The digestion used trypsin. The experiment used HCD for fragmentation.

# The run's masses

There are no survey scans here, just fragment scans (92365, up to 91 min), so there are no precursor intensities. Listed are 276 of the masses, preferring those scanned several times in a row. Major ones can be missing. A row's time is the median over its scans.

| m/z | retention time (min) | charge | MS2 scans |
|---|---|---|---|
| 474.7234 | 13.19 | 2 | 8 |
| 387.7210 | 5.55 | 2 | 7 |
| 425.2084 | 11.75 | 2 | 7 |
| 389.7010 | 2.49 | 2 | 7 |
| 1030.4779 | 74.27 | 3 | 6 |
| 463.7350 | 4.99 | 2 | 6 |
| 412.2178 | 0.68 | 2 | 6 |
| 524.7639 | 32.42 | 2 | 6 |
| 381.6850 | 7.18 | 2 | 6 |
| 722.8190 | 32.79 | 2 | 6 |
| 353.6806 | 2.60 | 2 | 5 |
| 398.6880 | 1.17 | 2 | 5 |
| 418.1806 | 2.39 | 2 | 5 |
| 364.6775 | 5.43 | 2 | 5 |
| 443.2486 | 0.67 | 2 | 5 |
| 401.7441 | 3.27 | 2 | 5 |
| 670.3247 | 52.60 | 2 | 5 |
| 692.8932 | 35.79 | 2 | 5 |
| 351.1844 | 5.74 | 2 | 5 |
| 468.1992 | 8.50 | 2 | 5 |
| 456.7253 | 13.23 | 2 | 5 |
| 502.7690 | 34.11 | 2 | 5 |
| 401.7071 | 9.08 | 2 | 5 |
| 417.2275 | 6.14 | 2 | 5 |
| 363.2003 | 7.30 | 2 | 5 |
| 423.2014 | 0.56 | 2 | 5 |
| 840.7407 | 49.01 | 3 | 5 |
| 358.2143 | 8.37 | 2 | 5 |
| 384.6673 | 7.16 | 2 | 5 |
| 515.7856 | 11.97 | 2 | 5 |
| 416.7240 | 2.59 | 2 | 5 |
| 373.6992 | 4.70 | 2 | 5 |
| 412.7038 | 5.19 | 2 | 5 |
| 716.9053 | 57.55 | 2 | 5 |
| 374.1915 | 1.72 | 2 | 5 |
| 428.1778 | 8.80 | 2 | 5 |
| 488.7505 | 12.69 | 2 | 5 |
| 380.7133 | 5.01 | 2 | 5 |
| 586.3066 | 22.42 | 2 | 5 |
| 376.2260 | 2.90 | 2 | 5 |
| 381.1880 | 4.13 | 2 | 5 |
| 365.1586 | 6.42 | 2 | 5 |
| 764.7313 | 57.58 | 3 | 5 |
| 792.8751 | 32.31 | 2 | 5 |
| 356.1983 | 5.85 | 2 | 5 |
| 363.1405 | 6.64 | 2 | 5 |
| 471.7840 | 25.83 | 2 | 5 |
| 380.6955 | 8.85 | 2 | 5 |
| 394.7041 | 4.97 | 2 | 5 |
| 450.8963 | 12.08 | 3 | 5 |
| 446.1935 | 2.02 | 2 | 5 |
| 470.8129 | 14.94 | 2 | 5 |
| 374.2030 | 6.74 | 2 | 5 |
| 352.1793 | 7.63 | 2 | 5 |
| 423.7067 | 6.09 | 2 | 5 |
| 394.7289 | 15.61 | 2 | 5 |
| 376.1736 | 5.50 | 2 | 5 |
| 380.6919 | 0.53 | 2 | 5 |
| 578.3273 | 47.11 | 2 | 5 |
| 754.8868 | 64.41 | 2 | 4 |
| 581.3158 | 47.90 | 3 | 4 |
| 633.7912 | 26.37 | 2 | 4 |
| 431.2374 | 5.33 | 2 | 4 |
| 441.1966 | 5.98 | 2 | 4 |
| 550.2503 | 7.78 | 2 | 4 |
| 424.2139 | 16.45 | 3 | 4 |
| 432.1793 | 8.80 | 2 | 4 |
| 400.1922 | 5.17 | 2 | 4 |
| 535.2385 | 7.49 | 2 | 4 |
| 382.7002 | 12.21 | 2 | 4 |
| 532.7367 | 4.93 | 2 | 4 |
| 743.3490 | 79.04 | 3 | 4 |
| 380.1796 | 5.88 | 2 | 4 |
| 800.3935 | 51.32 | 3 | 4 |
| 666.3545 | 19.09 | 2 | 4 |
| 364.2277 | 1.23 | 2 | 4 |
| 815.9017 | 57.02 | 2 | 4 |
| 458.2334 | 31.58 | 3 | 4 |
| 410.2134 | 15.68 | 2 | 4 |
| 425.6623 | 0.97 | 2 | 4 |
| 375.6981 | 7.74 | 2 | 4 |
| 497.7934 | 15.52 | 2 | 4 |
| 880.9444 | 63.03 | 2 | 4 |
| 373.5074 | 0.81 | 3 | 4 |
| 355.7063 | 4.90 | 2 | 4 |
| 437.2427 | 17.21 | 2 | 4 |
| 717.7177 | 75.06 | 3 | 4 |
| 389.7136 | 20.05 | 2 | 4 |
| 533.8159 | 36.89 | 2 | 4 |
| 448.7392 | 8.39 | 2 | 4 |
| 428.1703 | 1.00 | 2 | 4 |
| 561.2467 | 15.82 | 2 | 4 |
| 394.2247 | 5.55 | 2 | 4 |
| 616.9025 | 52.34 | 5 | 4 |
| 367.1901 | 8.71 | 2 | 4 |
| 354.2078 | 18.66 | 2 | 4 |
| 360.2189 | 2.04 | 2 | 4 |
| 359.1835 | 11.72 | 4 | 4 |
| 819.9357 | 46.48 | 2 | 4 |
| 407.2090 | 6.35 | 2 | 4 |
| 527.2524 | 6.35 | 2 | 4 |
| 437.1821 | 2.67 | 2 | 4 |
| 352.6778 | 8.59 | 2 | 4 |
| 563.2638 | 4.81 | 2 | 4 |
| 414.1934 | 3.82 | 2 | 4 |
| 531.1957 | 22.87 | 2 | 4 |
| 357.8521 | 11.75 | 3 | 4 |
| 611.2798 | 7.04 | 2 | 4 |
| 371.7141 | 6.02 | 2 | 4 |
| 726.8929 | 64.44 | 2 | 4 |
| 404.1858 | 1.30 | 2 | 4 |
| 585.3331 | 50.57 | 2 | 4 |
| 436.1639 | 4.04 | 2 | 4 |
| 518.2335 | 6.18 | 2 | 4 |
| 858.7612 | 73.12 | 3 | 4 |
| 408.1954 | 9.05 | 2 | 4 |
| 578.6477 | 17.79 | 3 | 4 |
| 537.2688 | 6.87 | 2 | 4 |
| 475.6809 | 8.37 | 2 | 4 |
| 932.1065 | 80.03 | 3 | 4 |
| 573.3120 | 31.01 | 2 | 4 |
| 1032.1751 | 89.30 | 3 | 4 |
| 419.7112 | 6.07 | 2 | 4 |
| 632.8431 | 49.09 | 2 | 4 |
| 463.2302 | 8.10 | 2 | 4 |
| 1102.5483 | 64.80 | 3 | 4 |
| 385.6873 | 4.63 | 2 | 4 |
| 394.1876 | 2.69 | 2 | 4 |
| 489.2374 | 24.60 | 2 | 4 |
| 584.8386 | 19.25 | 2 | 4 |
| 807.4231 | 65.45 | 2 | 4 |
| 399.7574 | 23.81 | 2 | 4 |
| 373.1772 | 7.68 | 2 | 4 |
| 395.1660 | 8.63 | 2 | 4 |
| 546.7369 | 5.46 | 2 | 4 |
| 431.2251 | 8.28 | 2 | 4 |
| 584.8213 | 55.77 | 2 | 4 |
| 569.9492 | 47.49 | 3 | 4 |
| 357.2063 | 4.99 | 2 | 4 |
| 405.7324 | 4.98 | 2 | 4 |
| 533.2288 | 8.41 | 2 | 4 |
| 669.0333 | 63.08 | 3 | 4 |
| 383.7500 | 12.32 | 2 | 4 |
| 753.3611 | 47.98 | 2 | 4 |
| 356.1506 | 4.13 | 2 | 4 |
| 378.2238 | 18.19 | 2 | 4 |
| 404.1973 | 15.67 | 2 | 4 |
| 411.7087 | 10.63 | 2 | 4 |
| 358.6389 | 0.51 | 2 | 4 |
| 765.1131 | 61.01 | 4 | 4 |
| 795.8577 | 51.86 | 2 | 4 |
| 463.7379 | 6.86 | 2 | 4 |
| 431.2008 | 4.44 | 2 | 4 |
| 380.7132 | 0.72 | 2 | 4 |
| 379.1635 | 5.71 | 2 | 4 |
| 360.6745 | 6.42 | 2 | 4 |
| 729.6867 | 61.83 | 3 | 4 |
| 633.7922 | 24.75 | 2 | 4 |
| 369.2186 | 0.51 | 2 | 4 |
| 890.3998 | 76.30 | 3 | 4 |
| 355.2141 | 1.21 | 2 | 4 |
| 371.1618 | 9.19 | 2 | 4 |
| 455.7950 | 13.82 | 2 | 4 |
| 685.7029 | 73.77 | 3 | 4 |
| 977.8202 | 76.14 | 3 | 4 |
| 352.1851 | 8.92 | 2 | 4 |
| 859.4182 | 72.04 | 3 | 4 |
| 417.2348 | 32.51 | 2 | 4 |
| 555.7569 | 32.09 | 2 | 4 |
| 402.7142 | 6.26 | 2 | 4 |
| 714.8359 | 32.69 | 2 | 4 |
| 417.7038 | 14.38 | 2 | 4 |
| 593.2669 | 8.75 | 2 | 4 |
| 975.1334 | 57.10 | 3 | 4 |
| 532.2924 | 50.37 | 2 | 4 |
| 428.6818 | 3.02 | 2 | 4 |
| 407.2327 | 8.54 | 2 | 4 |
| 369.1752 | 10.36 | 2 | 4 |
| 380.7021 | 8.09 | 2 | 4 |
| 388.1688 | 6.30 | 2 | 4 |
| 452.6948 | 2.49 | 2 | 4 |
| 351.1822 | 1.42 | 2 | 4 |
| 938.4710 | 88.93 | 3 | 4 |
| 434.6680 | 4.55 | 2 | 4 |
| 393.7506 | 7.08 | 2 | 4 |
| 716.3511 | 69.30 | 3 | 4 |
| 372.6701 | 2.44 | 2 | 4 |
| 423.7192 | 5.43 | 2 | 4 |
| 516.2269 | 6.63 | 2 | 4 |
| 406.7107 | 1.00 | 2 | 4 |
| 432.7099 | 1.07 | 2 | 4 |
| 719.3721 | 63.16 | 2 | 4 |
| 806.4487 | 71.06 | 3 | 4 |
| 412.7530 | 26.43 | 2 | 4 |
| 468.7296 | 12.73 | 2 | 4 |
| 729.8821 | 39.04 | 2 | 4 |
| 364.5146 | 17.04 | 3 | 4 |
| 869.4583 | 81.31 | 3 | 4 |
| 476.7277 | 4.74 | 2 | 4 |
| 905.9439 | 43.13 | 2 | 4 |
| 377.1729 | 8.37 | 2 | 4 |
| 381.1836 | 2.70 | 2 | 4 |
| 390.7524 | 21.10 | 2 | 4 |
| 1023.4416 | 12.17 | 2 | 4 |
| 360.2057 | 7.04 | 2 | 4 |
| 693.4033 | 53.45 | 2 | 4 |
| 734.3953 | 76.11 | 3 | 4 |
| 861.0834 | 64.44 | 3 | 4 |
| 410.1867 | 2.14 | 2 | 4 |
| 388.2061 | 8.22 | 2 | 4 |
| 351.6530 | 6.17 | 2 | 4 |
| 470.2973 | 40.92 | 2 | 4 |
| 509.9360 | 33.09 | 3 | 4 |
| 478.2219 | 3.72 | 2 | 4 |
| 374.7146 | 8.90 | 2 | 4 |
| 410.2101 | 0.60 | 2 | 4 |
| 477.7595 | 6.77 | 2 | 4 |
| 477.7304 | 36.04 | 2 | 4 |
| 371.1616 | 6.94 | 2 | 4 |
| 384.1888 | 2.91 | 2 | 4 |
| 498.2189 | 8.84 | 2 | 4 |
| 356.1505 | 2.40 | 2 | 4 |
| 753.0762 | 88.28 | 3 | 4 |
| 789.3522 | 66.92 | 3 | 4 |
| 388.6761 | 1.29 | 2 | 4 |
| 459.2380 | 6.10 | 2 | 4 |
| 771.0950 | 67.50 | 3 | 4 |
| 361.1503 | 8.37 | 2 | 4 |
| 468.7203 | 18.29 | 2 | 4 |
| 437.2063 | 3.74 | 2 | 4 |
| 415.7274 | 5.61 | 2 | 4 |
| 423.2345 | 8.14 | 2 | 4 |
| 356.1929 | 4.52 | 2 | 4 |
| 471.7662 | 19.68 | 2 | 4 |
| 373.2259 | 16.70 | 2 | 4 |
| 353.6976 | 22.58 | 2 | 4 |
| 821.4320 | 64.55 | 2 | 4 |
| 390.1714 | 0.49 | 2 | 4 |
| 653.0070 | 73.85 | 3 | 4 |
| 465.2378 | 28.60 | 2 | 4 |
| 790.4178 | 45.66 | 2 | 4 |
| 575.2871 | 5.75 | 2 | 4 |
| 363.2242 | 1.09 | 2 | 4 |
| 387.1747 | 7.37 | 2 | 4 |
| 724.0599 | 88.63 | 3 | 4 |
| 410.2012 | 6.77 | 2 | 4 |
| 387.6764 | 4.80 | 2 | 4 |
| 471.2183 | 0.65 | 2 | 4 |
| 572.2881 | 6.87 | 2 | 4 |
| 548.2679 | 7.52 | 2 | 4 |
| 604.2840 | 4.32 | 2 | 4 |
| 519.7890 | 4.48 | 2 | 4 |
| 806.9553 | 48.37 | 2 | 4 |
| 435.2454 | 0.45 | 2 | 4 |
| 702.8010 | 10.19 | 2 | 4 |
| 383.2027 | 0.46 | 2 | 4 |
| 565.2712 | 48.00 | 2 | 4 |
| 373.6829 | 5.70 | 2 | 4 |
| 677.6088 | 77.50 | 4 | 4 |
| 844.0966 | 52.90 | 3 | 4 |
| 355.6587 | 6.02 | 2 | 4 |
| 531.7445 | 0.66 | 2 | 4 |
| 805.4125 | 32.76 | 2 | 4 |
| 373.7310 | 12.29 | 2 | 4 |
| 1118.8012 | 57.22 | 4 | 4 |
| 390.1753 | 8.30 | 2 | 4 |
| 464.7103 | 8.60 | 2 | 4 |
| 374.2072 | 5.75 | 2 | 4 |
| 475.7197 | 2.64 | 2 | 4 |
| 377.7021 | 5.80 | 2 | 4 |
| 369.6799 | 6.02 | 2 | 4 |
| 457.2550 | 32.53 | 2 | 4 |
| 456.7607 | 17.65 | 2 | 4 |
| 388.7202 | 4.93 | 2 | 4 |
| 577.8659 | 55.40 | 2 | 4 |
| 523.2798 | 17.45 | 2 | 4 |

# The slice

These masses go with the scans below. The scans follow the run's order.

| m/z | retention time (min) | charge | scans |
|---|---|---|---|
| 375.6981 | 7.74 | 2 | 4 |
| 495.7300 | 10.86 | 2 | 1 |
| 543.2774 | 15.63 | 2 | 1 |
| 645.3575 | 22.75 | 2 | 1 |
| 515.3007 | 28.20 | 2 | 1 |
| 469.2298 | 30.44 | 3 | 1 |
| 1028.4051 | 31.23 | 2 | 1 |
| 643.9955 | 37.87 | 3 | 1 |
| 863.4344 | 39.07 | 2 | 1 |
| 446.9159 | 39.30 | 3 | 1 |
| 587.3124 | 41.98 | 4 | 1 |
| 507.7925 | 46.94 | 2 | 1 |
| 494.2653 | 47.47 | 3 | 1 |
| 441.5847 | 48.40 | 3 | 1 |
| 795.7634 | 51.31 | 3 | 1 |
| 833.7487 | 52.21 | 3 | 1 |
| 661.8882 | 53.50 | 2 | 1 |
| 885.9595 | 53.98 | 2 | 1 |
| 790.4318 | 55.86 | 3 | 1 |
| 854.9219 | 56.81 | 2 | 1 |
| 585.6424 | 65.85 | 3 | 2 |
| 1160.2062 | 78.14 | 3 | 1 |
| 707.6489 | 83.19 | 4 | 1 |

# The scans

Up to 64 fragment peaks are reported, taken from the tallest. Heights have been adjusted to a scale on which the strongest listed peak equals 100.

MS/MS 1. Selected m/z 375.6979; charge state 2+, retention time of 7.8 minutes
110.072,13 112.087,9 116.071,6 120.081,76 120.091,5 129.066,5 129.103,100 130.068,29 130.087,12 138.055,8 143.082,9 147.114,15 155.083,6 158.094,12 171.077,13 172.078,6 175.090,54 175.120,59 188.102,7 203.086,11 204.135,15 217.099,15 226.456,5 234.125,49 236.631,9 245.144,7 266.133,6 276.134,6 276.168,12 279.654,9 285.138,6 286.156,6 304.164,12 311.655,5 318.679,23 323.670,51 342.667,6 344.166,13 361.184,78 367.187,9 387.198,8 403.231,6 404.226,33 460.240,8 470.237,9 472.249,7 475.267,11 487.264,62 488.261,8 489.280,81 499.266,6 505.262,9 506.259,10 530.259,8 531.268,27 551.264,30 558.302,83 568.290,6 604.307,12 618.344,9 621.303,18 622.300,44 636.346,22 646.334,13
Assignments: none
Hits: not identified

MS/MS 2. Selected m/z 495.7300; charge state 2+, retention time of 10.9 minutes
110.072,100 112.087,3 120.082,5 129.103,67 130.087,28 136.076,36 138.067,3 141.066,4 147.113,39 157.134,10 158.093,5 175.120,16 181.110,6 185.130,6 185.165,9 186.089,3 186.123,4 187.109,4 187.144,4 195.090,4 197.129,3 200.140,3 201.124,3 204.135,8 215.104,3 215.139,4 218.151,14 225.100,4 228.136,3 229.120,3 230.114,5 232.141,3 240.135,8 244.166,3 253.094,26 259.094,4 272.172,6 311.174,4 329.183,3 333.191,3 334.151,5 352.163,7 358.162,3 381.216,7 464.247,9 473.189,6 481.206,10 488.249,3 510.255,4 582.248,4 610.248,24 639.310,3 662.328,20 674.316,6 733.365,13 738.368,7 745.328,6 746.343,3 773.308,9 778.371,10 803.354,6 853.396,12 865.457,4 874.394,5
Assignments: 147.113 y1 +K | 218.151 y2 +A | 381.216 y3 +Y | 510.255 y4 +E | 738.368 y6 +VE | 853.396 y7 +D | 253.094 b2 +HD | 352.163 b3 +V | 481.206 b4 +E | 610.248 b5 +E | 773.308 b6 +Y | 129.103 y1-H2O | 130.087 y1-NH3 | 200.140 y2-H2O | 201.124 y2-NH3 | 334.151 b3-H2O | 225.100 a2 | 187.109 int(DV-CO) | 215.104 int(DV) | 229.120 int(VE) | 259.094 int(EE) | 358.162 int(VEE) | 473.189 int(DVEE) | 110.072 Imm-H | 136.076 Imm-Y
Hits:
  HDVEEYAK (high)

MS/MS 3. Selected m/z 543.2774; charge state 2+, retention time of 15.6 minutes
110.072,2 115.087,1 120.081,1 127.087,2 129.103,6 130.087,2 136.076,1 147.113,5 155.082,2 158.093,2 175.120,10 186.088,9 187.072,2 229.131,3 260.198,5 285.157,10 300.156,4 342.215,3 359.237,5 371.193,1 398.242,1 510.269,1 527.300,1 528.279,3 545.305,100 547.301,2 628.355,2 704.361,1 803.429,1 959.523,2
Assignments: 147.113 y1 +K | 371.193 b4 | 129.103 y1-H2O | 130.087 y1-NH3 | 115.087 a2
Hits:
  AAVEDVQPEK (low)

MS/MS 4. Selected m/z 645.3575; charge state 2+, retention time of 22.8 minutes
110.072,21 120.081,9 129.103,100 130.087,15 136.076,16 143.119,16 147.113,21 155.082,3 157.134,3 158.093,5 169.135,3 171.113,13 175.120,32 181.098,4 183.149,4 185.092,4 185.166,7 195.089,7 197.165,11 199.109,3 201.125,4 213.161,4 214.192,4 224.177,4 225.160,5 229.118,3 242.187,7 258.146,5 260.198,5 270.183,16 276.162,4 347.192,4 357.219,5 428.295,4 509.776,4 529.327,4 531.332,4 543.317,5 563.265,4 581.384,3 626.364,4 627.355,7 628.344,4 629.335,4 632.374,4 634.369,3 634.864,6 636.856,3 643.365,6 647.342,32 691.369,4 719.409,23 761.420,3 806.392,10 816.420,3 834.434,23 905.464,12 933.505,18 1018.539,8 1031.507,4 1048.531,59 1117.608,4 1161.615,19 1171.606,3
Assignments: 175.120 y1 +R | 531.332 y5 | 632.374 y6 +T | 719.409 y7 +S | 834.434 y8 +D | 933.505 y9 +V | 1048.531 y10 +D | 1161.615 y11 +I | 242.187 b2 +KI | 357.219 b3 +D | 816.420 b8 | 158.093 y1-NH3 | 1031.507 y10-NH3 | 224.177 b2-H2O | 225.160 b2-NH3 | 214.192 a2 | 258.146 int(TGV)
Hits:
  KIDVDSTGVVTR (high)

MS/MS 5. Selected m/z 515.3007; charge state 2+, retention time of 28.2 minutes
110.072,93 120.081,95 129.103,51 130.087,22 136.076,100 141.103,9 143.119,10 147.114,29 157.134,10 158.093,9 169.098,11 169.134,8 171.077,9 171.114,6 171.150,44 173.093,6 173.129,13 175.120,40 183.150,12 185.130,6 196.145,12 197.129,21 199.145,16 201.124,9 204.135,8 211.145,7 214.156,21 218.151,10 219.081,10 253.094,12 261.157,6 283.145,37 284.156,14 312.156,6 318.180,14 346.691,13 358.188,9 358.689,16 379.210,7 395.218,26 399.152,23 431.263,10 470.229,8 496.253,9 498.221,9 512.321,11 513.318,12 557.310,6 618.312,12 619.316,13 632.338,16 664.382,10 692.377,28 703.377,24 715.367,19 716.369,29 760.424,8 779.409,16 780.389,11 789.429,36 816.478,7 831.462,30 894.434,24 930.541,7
Assignments: 147.114 y1 +K | 204.135 y2 +G | 261.157 y3 +G | 318.180 y4 +G | 431.263 y5 +L | 760.424 y8 +TEV | 831.462 y9 +A | 199.145 b2 +VV | 129.103 y1-H2O | 130.087 y1-NH3 | 171.150 a2
Hits:
  VVATEVLGGGK (high)

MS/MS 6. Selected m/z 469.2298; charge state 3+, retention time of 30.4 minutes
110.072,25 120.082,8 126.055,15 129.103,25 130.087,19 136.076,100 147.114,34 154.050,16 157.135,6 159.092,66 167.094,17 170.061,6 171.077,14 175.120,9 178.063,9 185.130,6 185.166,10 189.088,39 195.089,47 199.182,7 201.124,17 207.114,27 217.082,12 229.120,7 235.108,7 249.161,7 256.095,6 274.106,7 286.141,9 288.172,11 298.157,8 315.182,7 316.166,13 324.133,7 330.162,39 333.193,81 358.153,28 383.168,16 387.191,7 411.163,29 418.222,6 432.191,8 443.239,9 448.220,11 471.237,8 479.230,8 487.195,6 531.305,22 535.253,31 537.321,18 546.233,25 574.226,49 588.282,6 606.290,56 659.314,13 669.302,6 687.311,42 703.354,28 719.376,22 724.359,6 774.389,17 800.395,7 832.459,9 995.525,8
Assignments: 147.114 y1 +K | 333.193 y2 +W | 448.220 y3 +D | 535.253 y4 +S | 606.290 y5 +A | 719.376 y6 +I | 832.459 y7 +I | 995.525 y8 +Y | 217.082 b2 +SE | 274.106 b3 +G | 411.163 b4 +H | 574.226 b5 +Y | 687.311 b6 +I | 800.395 b7 +I | 129.103 y1-H2O | 130.087 y1-NH3 | 315.182 y2-H2O | 316.166 y2-NH3 | 588.282 y5-H2O | 256.095 b3-H2O | 669.302 b6-H2O | 189.088 a2 | 383.168 a4 | 546.233 a5 | 659.314 a6 | 157.135 int(IA-CO) | 167.094 int(GH-CO) | 185.130 int(IA) | 195.089 int(GH) | 324.133 int(EGH) | 358.153 int(GHY) | 387.191 int(IASD) | 471.237 int(GHYI) | 487.195 int(EGHY) | 110.072 Imm-H | 136.076 Imm-Y | 159.092 Imm-W
Hits:
  SEGHYIIASDWK (high)

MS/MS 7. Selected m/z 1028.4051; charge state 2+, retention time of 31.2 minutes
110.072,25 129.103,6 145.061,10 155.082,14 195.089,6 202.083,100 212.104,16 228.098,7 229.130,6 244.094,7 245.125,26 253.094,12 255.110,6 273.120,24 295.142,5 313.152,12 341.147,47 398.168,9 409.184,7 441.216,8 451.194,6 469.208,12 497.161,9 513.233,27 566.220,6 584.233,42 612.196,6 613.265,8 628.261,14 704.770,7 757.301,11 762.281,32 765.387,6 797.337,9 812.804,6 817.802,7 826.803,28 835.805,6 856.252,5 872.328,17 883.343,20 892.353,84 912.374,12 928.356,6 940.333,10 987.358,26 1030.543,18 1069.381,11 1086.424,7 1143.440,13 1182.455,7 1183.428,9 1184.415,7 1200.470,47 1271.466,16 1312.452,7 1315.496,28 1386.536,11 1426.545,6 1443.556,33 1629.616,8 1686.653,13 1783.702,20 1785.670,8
Assignments: 513.233 y4 | 628.261 y5 +D | 757.301 y6 +E | 872.328 y7 +D | 987.358 y8 +D | 1086.424 y9 +V | 1143.440 y10 +G | 1200.470 y11 +G | 1315.496 y12 +D | 1386.536 y13 +A | 1443.556 y14 +G | 1629.616 y16 +GE | 1686.653 y17 +G | 1783.702 y18 +P | 892.353 y18++ | 145.061 b2 +SG | 202.083 b3 +G | 273.120 b4 +A | 613.265 b8 | 1182.455 y11-H2O | 883.343 y18-H2O++ | 255.110 b4-H2O | 409.184 b6-H2O | 245.125 a4 | 155.082 int(PG) | 212.104 int(PGG) | 244.094 int(GGE) | 253.094 int(DH) | 341.147 int(PGGE) | 398.168 int(PGGEG) | 469.208 int(PGGEGA) | 497.161 int(DEDH) | 110.072 Imm-H
Hits:
  SGGAPGGEGADGGVDDEDHDEL (high)

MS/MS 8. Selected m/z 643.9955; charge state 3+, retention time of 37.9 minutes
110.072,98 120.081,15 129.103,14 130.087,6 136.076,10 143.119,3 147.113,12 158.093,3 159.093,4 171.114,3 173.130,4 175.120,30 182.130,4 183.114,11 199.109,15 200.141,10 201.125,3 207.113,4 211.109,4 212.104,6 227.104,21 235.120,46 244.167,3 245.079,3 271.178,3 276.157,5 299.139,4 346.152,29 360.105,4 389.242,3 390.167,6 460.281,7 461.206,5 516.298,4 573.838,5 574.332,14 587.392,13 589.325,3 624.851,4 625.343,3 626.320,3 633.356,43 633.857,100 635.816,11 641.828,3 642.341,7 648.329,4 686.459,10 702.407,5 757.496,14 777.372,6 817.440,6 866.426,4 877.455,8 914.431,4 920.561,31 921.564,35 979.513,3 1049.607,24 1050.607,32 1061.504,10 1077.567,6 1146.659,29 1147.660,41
Assignments: 175.120 y1 +R | 648.329 y6 | 777.372 y7 +E | 914.431 y8 +H | 200.141 b2 +KA | 641.828 b12++ | 158.093 y1-NH3 | 182.130 b2-H2O | 183.114 b2-NH3 | 110.072 Imm-H
Hits:
  KAME[Methyl]SLASALHEVSSEAR (very low)

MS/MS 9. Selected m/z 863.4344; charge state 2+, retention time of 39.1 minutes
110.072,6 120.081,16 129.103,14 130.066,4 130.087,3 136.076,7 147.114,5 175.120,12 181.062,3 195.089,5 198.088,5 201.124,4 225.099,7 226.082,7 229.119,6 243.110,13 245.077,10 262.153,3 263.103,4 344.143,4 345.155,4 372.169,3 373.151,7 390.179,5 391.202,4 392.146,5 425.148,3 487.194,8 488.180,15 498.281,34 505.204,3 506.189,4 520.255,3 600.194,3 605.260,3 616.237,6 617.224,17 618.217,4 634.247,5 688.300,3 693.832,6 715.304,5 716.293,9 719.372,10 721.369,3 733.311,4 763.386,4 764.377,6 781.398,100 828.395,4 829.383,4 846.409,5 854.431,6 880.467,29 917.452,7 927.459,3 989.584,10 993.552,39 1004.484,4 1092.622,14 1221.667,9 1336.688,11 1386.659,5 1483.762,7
Assignments: 175.120 y1 +R | 262.153 y2 +S | 498.281 y4 +HV | 781.398 y7 +PAD | 391.202 y7++ | 880.467 y8 +V | 993.552 y9 +L | 1092.622 y10 +V | 1221.667 y11 +E | 1336.688 y12 +D | 1483.762 y13 +F | 243.110 b2 +QN | 390.179 b3 +F | 505.204 b4 +D | 634.247 b5 +E | 733.311 b6 +V | 846.409 b7 +L | 763.386 y7-H2O | 764.377 y7-NH3 | 225.099 b2-H2O | 226.082 b2-NH3 | 372.169 b3-H2O | 373.151 b3-NH3 | 487.194 b4-H2O | 488.180 b4-NH3 | 616.237 b5-H2O | 617.224 b5-NH3 | 715.304 b6-H2O | 716.293 b6-NH3 | 828.395 b7-H2O | 829.383 b7-NH3 | 927.459 b8-H2O | 854.431 precursor-H2O++ | 201.124 int(EV-CO) | 229.119 int(EV) | 245.077 int(DE) | 263.103 int(FD) | 392.146 int(FDE) | 506.189 int(NFDE) | 520.255 int(PADHV) | 110.072 Imm-H | 120.081 Imm-F
Hits:
  QNFDEVLVPADHVSR (high)

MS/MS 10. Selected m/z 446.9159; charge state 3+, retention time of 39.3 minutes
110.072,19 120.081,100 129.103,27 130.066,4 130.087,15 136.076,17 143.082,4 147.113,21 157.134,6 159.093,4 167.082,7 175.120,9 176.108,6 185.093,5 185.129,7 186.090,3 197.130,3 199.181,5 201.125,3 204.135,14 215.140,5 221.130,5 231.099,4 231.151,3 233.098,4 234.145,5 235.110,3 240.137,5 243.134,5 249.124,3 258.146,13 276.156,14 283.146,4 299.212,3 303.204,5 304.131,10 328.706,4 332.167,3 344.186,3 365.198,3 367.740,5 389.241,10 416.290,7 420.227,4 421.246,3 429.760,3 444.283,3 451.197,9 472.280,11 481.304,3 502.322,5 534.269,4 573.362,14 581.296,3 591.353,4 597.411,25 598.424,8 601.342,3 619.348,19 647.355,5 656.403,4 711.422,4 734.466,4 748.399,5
Assignments: 147.113 y1 +K | 276.156 y2 +E | 389.241 y3 +I | 502.322 y4 +L | 573.362 y5 +A | 472.280 b4 | 619.348 b5 +F | 129.103 y1-H2O | 130.087 y1-NH3 | 258.146 y2-H2O | 130.066 y2-NH3++ | 656.403 y6-CH4SO | 601.342 b5-H2O | 444.283 a4 | 591.353 a5 | 157.134 int(AL-CO) | 185.129 int(AL) | 215.140 int(EL-CO) | 231.099 int(TE) | 243.134 int(EL) | 332.167 int(M[Oxidation]AL) | 344.186 int(TEL) | 120.081 Imm-F
Hits:
  KTELFM[Oxidation]ALIEK (high)

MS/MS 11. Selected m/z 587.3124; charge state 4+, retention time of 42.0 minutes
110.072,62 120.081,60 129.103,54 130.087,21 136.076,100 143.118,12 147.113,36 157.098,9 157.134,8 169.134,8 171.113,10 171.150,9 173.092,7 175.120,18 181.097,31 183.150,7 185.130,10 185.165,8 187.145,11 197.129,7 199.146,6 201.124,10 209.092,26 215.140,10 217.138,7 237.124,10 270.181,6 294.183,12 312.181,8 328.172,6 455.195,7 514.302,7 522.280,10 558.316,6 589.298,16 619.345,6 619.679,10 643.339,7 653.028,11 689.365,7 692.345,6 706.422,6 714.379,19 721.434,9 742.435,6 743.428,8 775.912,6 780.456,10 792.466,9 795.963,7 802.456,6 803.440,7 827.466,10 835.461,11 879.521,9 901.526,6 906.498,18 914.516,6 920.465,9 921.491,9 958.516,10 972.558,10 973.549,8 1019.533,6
Assignments: 147.113 y1 +K | 294.183 y2 +F | 706.422 y6 | 835.461 y7 +E | 906.498 y8 +A | 522.280 y9++ +H | 795.963 y14++ | 619.345 y17+++ +AGH | 653.028 y18+++ +T | 129.103 y1-H2O | 130.087 y1-NH3 | 209.092 b2-H2O | 643.339 b12-H2O++ | 143.118 int(AV-CO) | 157.134 int(LA-CO) | 171.113 int(AV) | 173.092 int(TA) | 185.130 int(LA) | 110.072 Imm-H | 120.081 Imm-F | 136.076 Imm-Y | 619.679 y17+++ M+1
Hits:
  EPYTAGHHILLAHAEAVELFK (fairly high)
Another precursor seems to contribute: VVAVIMVGGPTK/2 at m/z 585.85, with 199.146 b2 | 270.181 b3 | 689.365 y7 | 802.456 y8 | 901.526 y9 | 972.558 y10

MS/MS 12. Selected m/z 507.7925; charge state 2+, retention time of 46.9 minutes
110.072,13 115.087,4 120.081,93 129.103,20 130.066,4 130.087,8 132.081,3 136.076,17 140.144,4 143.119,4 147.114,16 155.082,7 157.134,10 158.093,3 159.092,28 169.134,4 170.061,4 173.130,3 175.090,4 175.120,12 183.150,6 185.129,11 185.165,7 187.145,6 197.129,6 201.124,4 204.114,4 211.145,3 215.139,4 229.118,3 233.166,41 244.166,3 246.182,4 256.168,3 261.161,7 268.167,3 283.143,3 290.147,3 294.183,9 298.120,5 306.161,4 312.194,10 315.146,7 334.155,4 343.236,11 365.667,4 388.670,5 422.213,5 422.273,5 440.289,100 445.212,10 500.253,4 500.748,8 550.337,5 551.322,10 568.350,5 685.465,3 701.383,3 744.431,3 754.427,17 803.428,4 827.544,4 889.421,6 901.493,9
Assignments: 147.114 y1 +K | 246.182 y2 +V | 343.236 y3 +P | 440.289 y4 +P | 568.350 y5 +Q | 754.427 y6 +W | 901.493 y7 +F | 261.161 b2 +LF | 129.103 y1-H2O | 130.087 y1-NH3 | 551.322 y5-NH3 | 233.166 a2 | 169.134 int(PV-CO) | 197.129 int(PV) | 294.183 int(PPV) | 306.161 int(FW-CO) | 315.146 int(WQ) | 334.155 int(FW) | 120.081 Imm-F | 159.092 Imm-W
Hits:
  LFWQPPVK (high)

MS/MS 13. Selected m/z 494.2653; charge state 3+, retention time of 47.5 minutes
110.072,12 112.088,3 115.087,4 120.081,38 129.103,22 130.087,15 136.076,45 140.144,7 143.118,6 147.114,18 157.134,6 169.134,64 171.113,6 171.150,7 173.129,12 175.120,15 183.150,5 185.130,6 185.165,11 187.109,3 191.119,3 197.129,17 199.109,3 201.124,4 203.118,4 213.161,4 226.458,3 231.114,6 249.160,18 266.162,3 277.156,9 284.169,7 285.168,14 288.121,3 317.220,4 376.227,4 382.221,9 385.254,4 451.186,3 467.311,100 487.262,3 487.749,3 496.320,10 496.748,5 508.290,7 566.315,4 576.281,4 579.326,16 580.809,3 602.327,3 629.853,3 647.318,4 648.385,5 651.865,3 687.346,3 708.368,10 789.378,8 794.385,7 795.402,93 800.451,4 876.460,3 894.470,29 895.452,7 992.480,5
Assignments: 147.114 y1 +K | 576.281 y4 +YEH | 647.318 y5 +A | 794.385 y6 +F | 992.480 y8 +PT | 496.748 y8++ | 277.156 b2 +YI | 376.227 b3 +V | 129.103 y1-H2O | 130.087 y1-NH3 | 266.162 y2-H2O | 249.160 a2 | 110.072 Imm-H | 120.081 Imm-F | 136.076 Imm-Y
Hits:
  YIVLPTFAYEHK (high)

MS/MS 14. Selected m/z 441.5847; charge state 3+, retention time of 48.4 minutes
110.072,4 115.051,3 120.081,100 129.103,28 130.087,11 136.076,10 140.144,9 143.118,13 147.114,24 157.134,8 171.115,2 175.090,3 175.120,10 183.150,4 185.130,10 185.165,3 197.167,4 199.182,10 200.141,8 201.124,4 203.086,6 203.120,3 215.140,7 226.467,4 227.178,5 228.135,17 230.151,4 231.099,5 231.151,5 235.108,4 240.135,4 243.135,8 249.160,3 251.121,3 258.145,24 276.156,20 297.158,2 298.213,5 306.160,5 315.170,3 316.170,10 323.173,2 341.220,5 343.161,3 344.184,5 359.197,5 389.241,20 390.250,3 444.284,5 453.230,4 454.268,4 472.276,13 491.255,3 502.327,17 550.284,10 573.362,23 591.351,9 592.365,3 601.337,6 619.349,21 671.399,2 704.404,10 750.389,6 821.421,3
Compared with scan 10, this peptide measures about 15.99 Da lighter. The peaks in common include that scan's b4, b5, y1, y2, y3, y4 and y5.
Assignments: 147.114 y1 +K | 276.156 y2 +E | 389.241 y3 +I | 502.327 y4 +L | 573.362 y5 +A | 704.404 y6 +M | 230.151 b2 +KT | 359.197 b3 +E | 472.276 b4 +L | 619.349 b5 +F | 750.389 b6 +M | 821.421 b7 +A | 129.103 y1-H2O | 130.087 y1-NH3 | 258.145 y2-H2O | 454.268 b4-H2O | 601.337 b5-H2O | 444.284 a4 | 591.351 a5 | 157.134 int(AL-CO) | 175.090 int(MA-CO) | 185.130 int(AL) | 199.182 int(LI-CO) | 203.086 int(MA) | 215.140 int(EL-CO) | 227.178 int(LI) | 231.099 int(TE) | 243.135 int(EL) | 298.213 int(ALI) | 316.170 int(MAL) | 344.184 int(TEL) | 491.255 int(TELF) | 120.081 Imm-F
Hits:
  KTELFMALIEK (high)

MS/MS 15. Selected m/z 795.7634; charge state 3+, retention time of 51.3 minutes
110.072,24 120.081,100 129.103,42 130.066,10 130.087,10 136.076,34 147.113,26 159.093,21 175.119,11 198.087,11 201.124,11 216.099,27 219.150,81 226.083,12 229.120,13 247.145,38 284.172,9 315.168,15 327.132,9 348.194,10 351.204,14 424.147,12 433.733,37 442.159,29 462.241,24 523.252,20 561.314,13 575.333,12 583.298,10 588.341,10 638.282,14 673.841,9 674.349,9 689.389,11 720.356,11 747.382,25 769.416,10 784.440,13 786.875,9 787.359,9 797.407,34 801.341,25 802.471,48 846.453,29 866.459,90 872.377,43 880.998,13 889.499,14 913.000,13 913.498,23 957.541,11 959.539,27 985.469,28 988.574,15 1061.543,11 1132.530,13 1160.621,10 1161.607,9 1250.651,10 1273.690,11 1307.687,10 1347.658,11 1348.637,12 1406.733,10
Assignments: 147.113 y1 +K | 284.172 y2 +H | 769.416 y7 | 866.459 y8 +P | 433.733 y8++ | 1250.651 y12 | 913.000 y18++ | 247.145 b2 +FV | 348.194 b3 +T | 462.241 b4 +N | 561.314 b5 +V | 1307.687 b13 | 1406.733 b14 +V | 129.103 y1-H2O | 130.087 y1-NH3 | 880.998 y18-CH4SO++ | 1061.543 y21-NH3++ | 797.407 b8-NH3 | 219.150 a2 | 198.087 int(TN-H2O) | 201.124 int(VT) | 216.099 int(TN) | 315.168 int(VTN) | 575.333 int(PGVHAI) | 110.072 Imm-H | 120.081 Imm-F | 913.498 y18++ M+1
Hits:
  FVTNVPGVHAIGDVIPGPM[Oxidation]LAHK (high)
Another precursor seems to contribute: YEDNFDSTSNLIVTVTPTDKK/3 at m/z 796.39, with 588.341 y5 | 689.389 y6 | 889.499 y8 | 988.574 y9

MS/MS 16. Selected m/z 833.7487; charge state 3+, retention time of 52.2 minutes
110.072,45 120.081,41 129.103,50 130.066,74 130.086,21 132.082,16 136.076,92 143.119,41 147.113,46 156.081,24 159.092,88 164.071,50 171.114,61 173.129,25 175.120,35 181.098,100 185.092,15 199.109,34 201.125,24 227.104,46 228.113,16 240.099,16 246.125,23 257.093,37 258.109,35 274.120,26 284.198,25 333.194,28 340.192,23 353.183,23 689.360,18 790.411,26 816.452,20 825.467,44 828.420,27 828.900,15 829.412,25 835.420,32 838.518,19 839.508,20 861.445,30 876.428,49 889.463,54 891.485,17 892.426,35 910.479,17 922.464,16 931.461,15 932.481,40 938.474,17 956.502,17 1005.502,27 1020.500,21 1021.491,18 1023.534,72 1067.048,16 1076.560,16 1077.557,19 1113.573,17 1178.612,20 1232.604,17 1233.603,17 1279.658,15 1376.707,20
Assignments: none
Hits: no confident match

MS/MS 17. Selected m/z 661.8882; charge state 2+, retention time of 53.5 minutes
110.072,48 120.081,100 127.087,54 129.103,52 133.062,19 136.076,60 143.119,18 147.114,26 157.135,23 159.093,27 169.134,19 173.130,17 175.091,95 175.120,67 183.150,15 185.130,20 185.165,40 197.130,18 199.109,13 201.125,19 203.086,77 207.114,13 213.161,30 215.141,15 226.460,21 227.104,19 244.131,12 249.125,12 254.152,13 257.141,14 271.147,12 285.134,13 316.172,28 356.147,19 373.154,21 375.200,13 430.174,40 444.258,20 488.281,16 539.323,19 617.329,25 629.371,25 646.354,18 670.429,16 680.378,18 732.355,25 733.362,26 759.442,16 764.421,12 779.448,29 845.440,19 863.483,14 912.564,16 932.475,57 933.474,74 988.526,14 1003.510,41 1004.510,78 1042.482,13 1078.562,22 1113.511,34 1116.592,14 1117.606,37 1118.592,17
Assignments: 175.120 y1 +R | 444.258 y4 +PAT | 670.429 y6 +IL | 912.564 y8 +EI | 185.130 b2 +AI | 157.135 a2
Hits:
  AIPEEIILPATR (fairly high)

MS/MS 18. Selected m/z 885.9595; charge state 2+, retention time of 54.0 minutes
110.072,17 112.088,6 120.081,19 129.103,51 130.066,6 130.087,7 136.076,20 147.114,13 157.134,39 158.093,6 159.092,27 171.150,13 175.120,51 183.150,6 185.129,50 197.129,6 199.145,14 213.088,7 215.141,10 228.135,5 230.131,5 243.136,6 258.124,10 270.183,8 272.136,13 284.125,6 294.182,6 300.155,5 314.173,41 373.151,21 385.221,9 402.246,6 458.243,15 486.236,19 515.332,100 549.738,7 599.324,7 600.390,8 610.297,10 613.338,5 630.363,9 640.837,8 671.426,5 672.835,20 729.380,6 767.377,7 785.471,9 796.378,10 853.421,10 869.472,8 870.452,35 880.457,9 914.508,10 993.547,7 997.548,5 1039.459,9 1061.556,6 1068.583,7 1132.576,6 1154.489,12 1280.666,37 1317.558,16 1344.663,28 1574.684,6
Assignments: 175.120 y1 +R | 600.390 y6 | 671.426 y7 +A | 785.471 y8 +N | 914.508 y9 +E | 1061.556 y10 +M[Oxidation] | 1132.576 y11 +A | 1344.663 y13 +PD | 672.835 y13++ | 729.380 y14++ +L | 185.129 b2 +AI | 314.173 b3 +E | 158.093 y1-NH3 | 997.548 y10-CH4SO | 1068.583 y11-CH4SO | 1280.666 y13-CH4SO | 640.837 y13-CH4SO++ | 157.134 a2 | 284.125 int(PDA) | 112.088 Imm-R-NH3
Hits:
  AIELPDAM[Oxidation]ENAGAALIR (fairly high)

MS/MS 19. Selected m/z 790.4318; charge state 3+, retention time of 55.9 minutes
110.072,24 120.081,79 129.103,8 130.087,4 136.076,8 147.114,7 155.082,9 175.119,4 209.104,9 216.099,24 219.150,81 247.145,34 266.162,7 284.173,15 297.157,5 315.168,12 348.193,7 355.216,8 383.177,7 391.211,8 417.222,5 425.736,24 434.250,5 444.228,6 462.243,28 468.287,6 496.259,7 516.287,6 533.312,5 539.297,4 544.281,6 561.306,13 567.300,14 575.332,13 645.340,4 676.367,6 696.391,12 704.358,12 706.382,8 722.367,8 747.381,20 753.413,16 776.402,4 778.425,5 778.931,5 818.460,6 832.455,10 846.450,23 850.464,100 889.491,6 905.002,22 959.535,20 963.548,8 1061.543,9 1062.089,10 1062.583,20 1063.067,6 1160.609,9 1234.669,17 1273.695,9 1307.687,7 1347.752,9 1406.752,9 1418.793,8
Against scan 15, this peptide measures about 15.99 Da lighter. The peaks in common include scan 15's b2, b3, b5, b13, b14, y1 and y2. Shifted by that mass, divided by the ion's charge: that scan's y7 to 753.413, y8 to 850.464, y8++ to 425.736, y12 to 1234.669, y18++ to 905.002.
Assignments: 147.114 y1 +K | 284.173 y2 +H | 696.391 y6 | 753.413 y7 +G | 850.464 y8 +P | 425.736 y8++ | 963.548 y9 +I | 1234.669 y12 +GDV | 1347.752 y13 +I | 1418.793 y14 +A | 778.425 y15++ +H | 905.002 y18++ +PGV | 1062.089 y21++ +TNV | 247.145 b2 +FV | 348.193 b3 +T | 561.306 b5 +NV | 1307.687 b13 | 1406.752 b14 +V | 129.103 y1-H2O | 130.087 y1-NH3 | 266.162 y2-H2O | 417.222 y8-NH3++ | 1160.609 y11-NH3 | 444.228 b4-H2O | 544.281 b5-NH3 | 645.340 b13-H2O++ | 219.150 a2 | 533.312 a5 | 155.082 int(PG) | 209.104 int(HA) | 216.099 int(TN) | 297.157 int(VTN-H2O) | 315.168 int(VTN) | 383.177 int(PGPM) | 391.211 int(PGVH) | 496.259 int(PGPML) | 567.300 int(PGPMLA) | 575.332 int(PGVHAI) | 110.072 Imm-H | 120.081 Imm-F | 778.931 y15++ M+1 | 1062.583 y21++ M+1
Hits:
  FVTNVPGVHAIGDVIPGPMLAHK (high)

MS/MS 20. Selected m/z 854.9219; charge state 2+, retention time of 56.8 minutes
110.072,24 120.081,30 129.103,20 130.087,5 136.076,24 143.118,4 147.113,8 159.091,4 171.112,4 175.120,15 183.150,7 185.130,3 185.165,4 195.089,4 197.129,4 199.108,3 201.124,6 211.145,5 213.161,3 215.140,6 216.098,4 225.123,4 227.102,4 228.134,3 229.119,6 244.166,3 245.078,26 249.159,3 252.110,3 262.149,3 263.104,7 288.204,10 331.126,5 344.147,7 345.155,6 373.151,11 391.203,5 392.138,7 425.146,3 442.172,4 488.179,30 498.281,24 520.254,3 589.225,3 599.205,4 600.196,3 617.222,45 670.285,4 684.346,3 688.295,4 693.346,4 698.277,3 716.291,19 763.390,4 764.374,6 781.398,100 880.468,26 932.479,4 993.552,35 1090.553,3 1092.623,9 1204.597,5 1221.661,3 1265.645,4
Relative to scan 9, this peptide measures about 17.02 Da lighter. The peaks in common include that scan's y2, y4, y7, y7++, y8, y9, y10 and y11. Moved by the same mass: scan 9's b3 to 373.151, b4 to 488.179, b5 to 617.222, b6 to 716.291.
Assignments: 175.120 y1 +R | 262.149 y2 +S | 498.281 y4 +HV | 684.346 y6 +AD | 781.398 y7 +P | 391.203 y7++ | 880.468 y8 +V | 993.552 y9 +L | 1092.623 y10 +V | 1221.661 y11 +E | 373.151 b3 +[Gln->pyro-Glu]-QNF | 488.179 b4 +D | 617.222 b5 +E | 716.291 b6 +V | 763.390 y7-H2O | 764.374 y7-NH3 | 600.196 b5-NH3 | 698.277 b6-H2O | 345.155 a3 | 589.225 a5 | 688.295 a6 | 185.165 int(VL-CO) | 197.129 int(VP) | 201.124 int(EV-CO) | 213.161 int(VL) | 229.119 int(EV) | 245.078 int(DE) | 263.104 int(FD) | 344.147 int(DEV) | 520.254 int(PADHV) | 110.072 Imm-H | 120.081 Imm-F
Hits:
  [Gln->pyro-Glu]-QNFDEVLVPADHVSR (high)

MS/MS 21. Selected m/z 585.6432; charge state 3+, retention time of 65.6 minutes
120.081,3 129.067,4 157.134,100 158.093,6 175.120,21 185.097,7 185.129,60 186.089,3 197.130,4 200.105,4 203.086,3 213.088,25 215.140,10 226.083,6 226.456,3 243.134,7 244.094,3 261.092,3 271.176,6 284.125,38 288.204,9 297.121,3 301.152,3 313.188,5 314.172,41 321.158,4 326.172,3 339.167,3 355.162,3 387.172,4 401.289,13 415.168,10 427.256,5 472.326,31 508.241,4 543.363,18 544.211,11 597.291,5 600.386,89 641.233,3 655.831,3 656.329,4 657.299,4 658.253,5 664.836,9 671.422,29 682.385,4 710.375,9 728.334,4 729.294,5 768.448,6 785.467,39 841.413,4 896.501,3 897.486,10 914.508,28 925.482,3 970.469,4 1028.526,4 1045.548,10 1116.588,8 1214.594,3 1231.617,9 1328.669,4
Against scan 18, this peptide measures about 16.00 Da lighter. Shared peaks include that scan's b2, b3, y1, y6, y7, y8 and y9. Shifted by that mass, divided by the ion's charge: scan 18's y10 to 1045.548, y11 to 1116.588, y13 to 1328.669, y13++ to 664.836.
Assignments: 175.120 y1 +R | 288.204 y2 +I | 401.289 y3 +L | 472.326 y4 +A | 543.363 y5 +A | 600.386 y6 +G | 671.422 y7 +A | 785.467 y8 +N | 914.508 y9 +E | 1045.548 y10 +M | 1116.588 y11 +A | 1231.617 y12 +D | 1328.669 y13 +P | 664.836 y13++ | 185.129 b2 +AI | 314.172 b3 +E | 427.256 b4 +L | 710.375 b7 +PDA | 841.413 b8 +M | 158.093 y1-NH3 | 271.176 y2-NH3 | 896.501 y9-H2O | 897.486 y9-NH3 | 1028.526 y10-NH3 | 1214.594 y12-NH3 | 655.831 y13-H2O++ | 656.329 y13-NH3++ | 157.134 a2 | 129.067 int(AG) | 186.089 int(NA) | 200.105 int(AGA) | 203.086 int(AM) | 213.088 int(PD) | 215.140 int(IE-CO) | 226.083 int(EN-H2O) | 243.134 int(IE) | 244.094 int(EN) | 261.092 int(ME) | 284.125 int(PDA) | 313.188 int(GAAL) | 326.172 int(LPD) | 415.168 int(PDAM) | 544.211 int(PDAME) | 658.253 int(PDAMEN)
Hits:
  AIELPDAMENAGAALIR (fairly high)

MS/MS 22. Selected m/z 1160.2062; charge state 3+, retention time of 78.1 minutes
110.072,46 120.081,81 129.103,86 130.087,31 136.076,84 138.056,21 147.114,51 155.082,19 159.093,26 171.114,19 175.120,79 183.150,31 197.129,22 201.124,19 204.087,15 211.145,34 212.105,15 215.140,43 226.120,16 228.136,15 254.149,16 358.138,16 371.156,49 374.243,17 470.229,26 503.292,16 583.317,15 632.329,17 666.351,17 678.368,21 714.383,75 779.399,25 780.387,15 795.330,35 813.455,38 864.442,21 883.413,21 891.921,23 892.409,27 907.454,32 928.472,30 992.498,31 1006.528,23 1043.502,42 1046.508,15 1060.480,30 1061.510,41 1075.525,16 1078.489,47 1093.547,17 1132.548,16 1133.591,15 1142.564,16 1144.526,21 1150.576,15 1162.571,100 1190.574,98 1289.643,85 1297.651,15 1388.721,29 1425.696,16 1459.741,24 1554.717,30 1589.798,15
Assignments: 147.114 y1 +K | 374.243 y4 +AGV | 503.292 y5 +E | 632.329 y6 +E | 779.399 y7 +F | 907.454 y8 +Q | 1006.528 y9 +V | 1554.717 y14 | 212.105 b2 +NP | 795.330 b7 | 1078.489 b10 +PSV | 129.103 y1-H2O | 130.087 y1-NH3 | 358.138 b3-NH3 | 1060.480 b10-H2O | 228.136 int(AGV) | 371.156 int(PSGE) | 470.229 int(PSGEV) | 120.081 Imm-F | 136.076 Imm-Y
Hits:
  NPYDGFTPSVPSGEVLTYGDDNFVQFEEAGVK (fairly high)

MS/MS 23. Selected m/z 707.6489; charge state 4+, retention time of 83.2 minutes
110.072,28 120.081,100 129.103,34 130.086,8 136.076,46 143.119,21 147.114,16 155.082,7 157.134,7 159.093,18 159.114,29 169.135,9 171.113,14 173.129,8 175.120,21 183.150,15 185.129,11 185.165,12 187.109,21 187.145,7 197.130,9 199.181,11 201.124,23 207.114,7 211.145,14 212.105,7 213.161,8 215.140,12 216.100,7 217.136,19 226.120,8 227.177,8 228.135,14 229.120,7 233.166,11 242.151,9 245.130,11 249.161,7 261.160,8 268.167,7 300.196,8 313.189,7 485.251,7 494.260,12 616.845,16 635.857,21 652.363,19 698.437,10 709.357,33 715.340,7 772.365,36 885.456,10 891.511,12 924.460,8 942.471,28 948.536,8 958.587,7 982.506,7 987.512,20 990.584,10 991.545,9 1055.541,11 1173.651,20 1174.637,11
Assignments: 175.120 y1 +R | 485.251 y3 +YF | 715.340 y5 +TE | 772.365 y6 +G | 885.456 y7 +L | 942.471 y8 +G | 187.109 b2 +SV | 300.196 b3 +L | 891.511 b9 | 990.584 b10 +V | 616.845 b12++ +NQ | 652.363 b13++ +A | 924.460 y8-H2O | 159.114 a2 | 143.119 int(VA-CO) | 157.134 int(AL-CO) | 171.113 int(VA) | 185.129 int(AL) | 185.165 int(VL-CO) | 199.181 int(LI-CO) | 213.161 int(VL) | 227.177 int(LI) | 228.135 int(GLG) | 242.151 int(AIG) | 313.189 int(QAL) | 110.072 Imm-H | 120.081 Imm-F | 136.076 Imm-Y
Hits:
  SVLVVAHNAVNQALIATAIGLGTEYFR (fairly high)

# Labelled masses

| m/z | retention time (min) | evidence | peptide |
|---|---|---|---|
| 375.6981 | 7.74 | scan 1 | unknown |
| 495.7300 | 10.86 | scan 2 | HDVEEYAK |
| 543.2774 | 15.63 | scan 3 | AAVEDVQPEK (uncertain) |
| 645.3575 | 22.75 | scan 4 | KIDVDSTGVVTR |
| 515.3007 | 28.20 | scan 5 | VVATEVLGGGK |
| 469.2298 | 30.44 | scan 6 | SEGHYIIASDWK |
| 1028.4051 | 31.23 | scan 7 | SGGAPGGEGADGGVDDEDHDEL |
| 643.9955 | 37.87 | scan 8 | KAME[Methyl]SLASALHEVSSEAR (only a guess) |
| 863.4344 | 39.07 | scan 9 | QNFDEVLVPADHVSR |
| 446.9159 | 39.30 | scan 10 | KTELFM[Oxidation]ALIEK |
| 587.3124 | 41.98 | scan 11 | EPYTAGHHILLAHAEAVELFK |
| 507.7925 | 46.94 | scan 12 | LFWQPPVK |
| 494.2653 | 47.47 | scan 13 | YIVLPTFAYEHK |
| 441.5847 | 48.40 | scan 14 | KTELFMALIEK |
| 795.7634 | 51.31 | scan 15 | FVTNVPGVHAIGDVIPGPM[Oxidation]LAHK |
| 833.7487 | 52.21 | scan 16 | unknown |
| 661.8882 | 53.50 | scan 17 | AIPEEIILPATR |
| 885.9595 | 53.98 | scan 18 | AIELPDAM[Oxidation]ENAGAALIR |
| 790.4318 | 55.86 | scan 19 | FVTNVPGVHAIGDVIPGPMLAHK |
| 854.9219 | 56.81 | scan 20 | [Gln->pyro-Glu]-QNFDEVLVPADHVSR |
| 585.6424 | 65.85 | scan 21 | AIELPDAMENAGAALIR |
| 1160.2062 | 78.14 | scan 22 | NPYDGFTPSVPSGEVLTYGDDNFVQFEEAGVK |
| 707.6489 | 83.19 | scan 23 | SVLVVAHNAVNQALIATAIGLGTEYFR |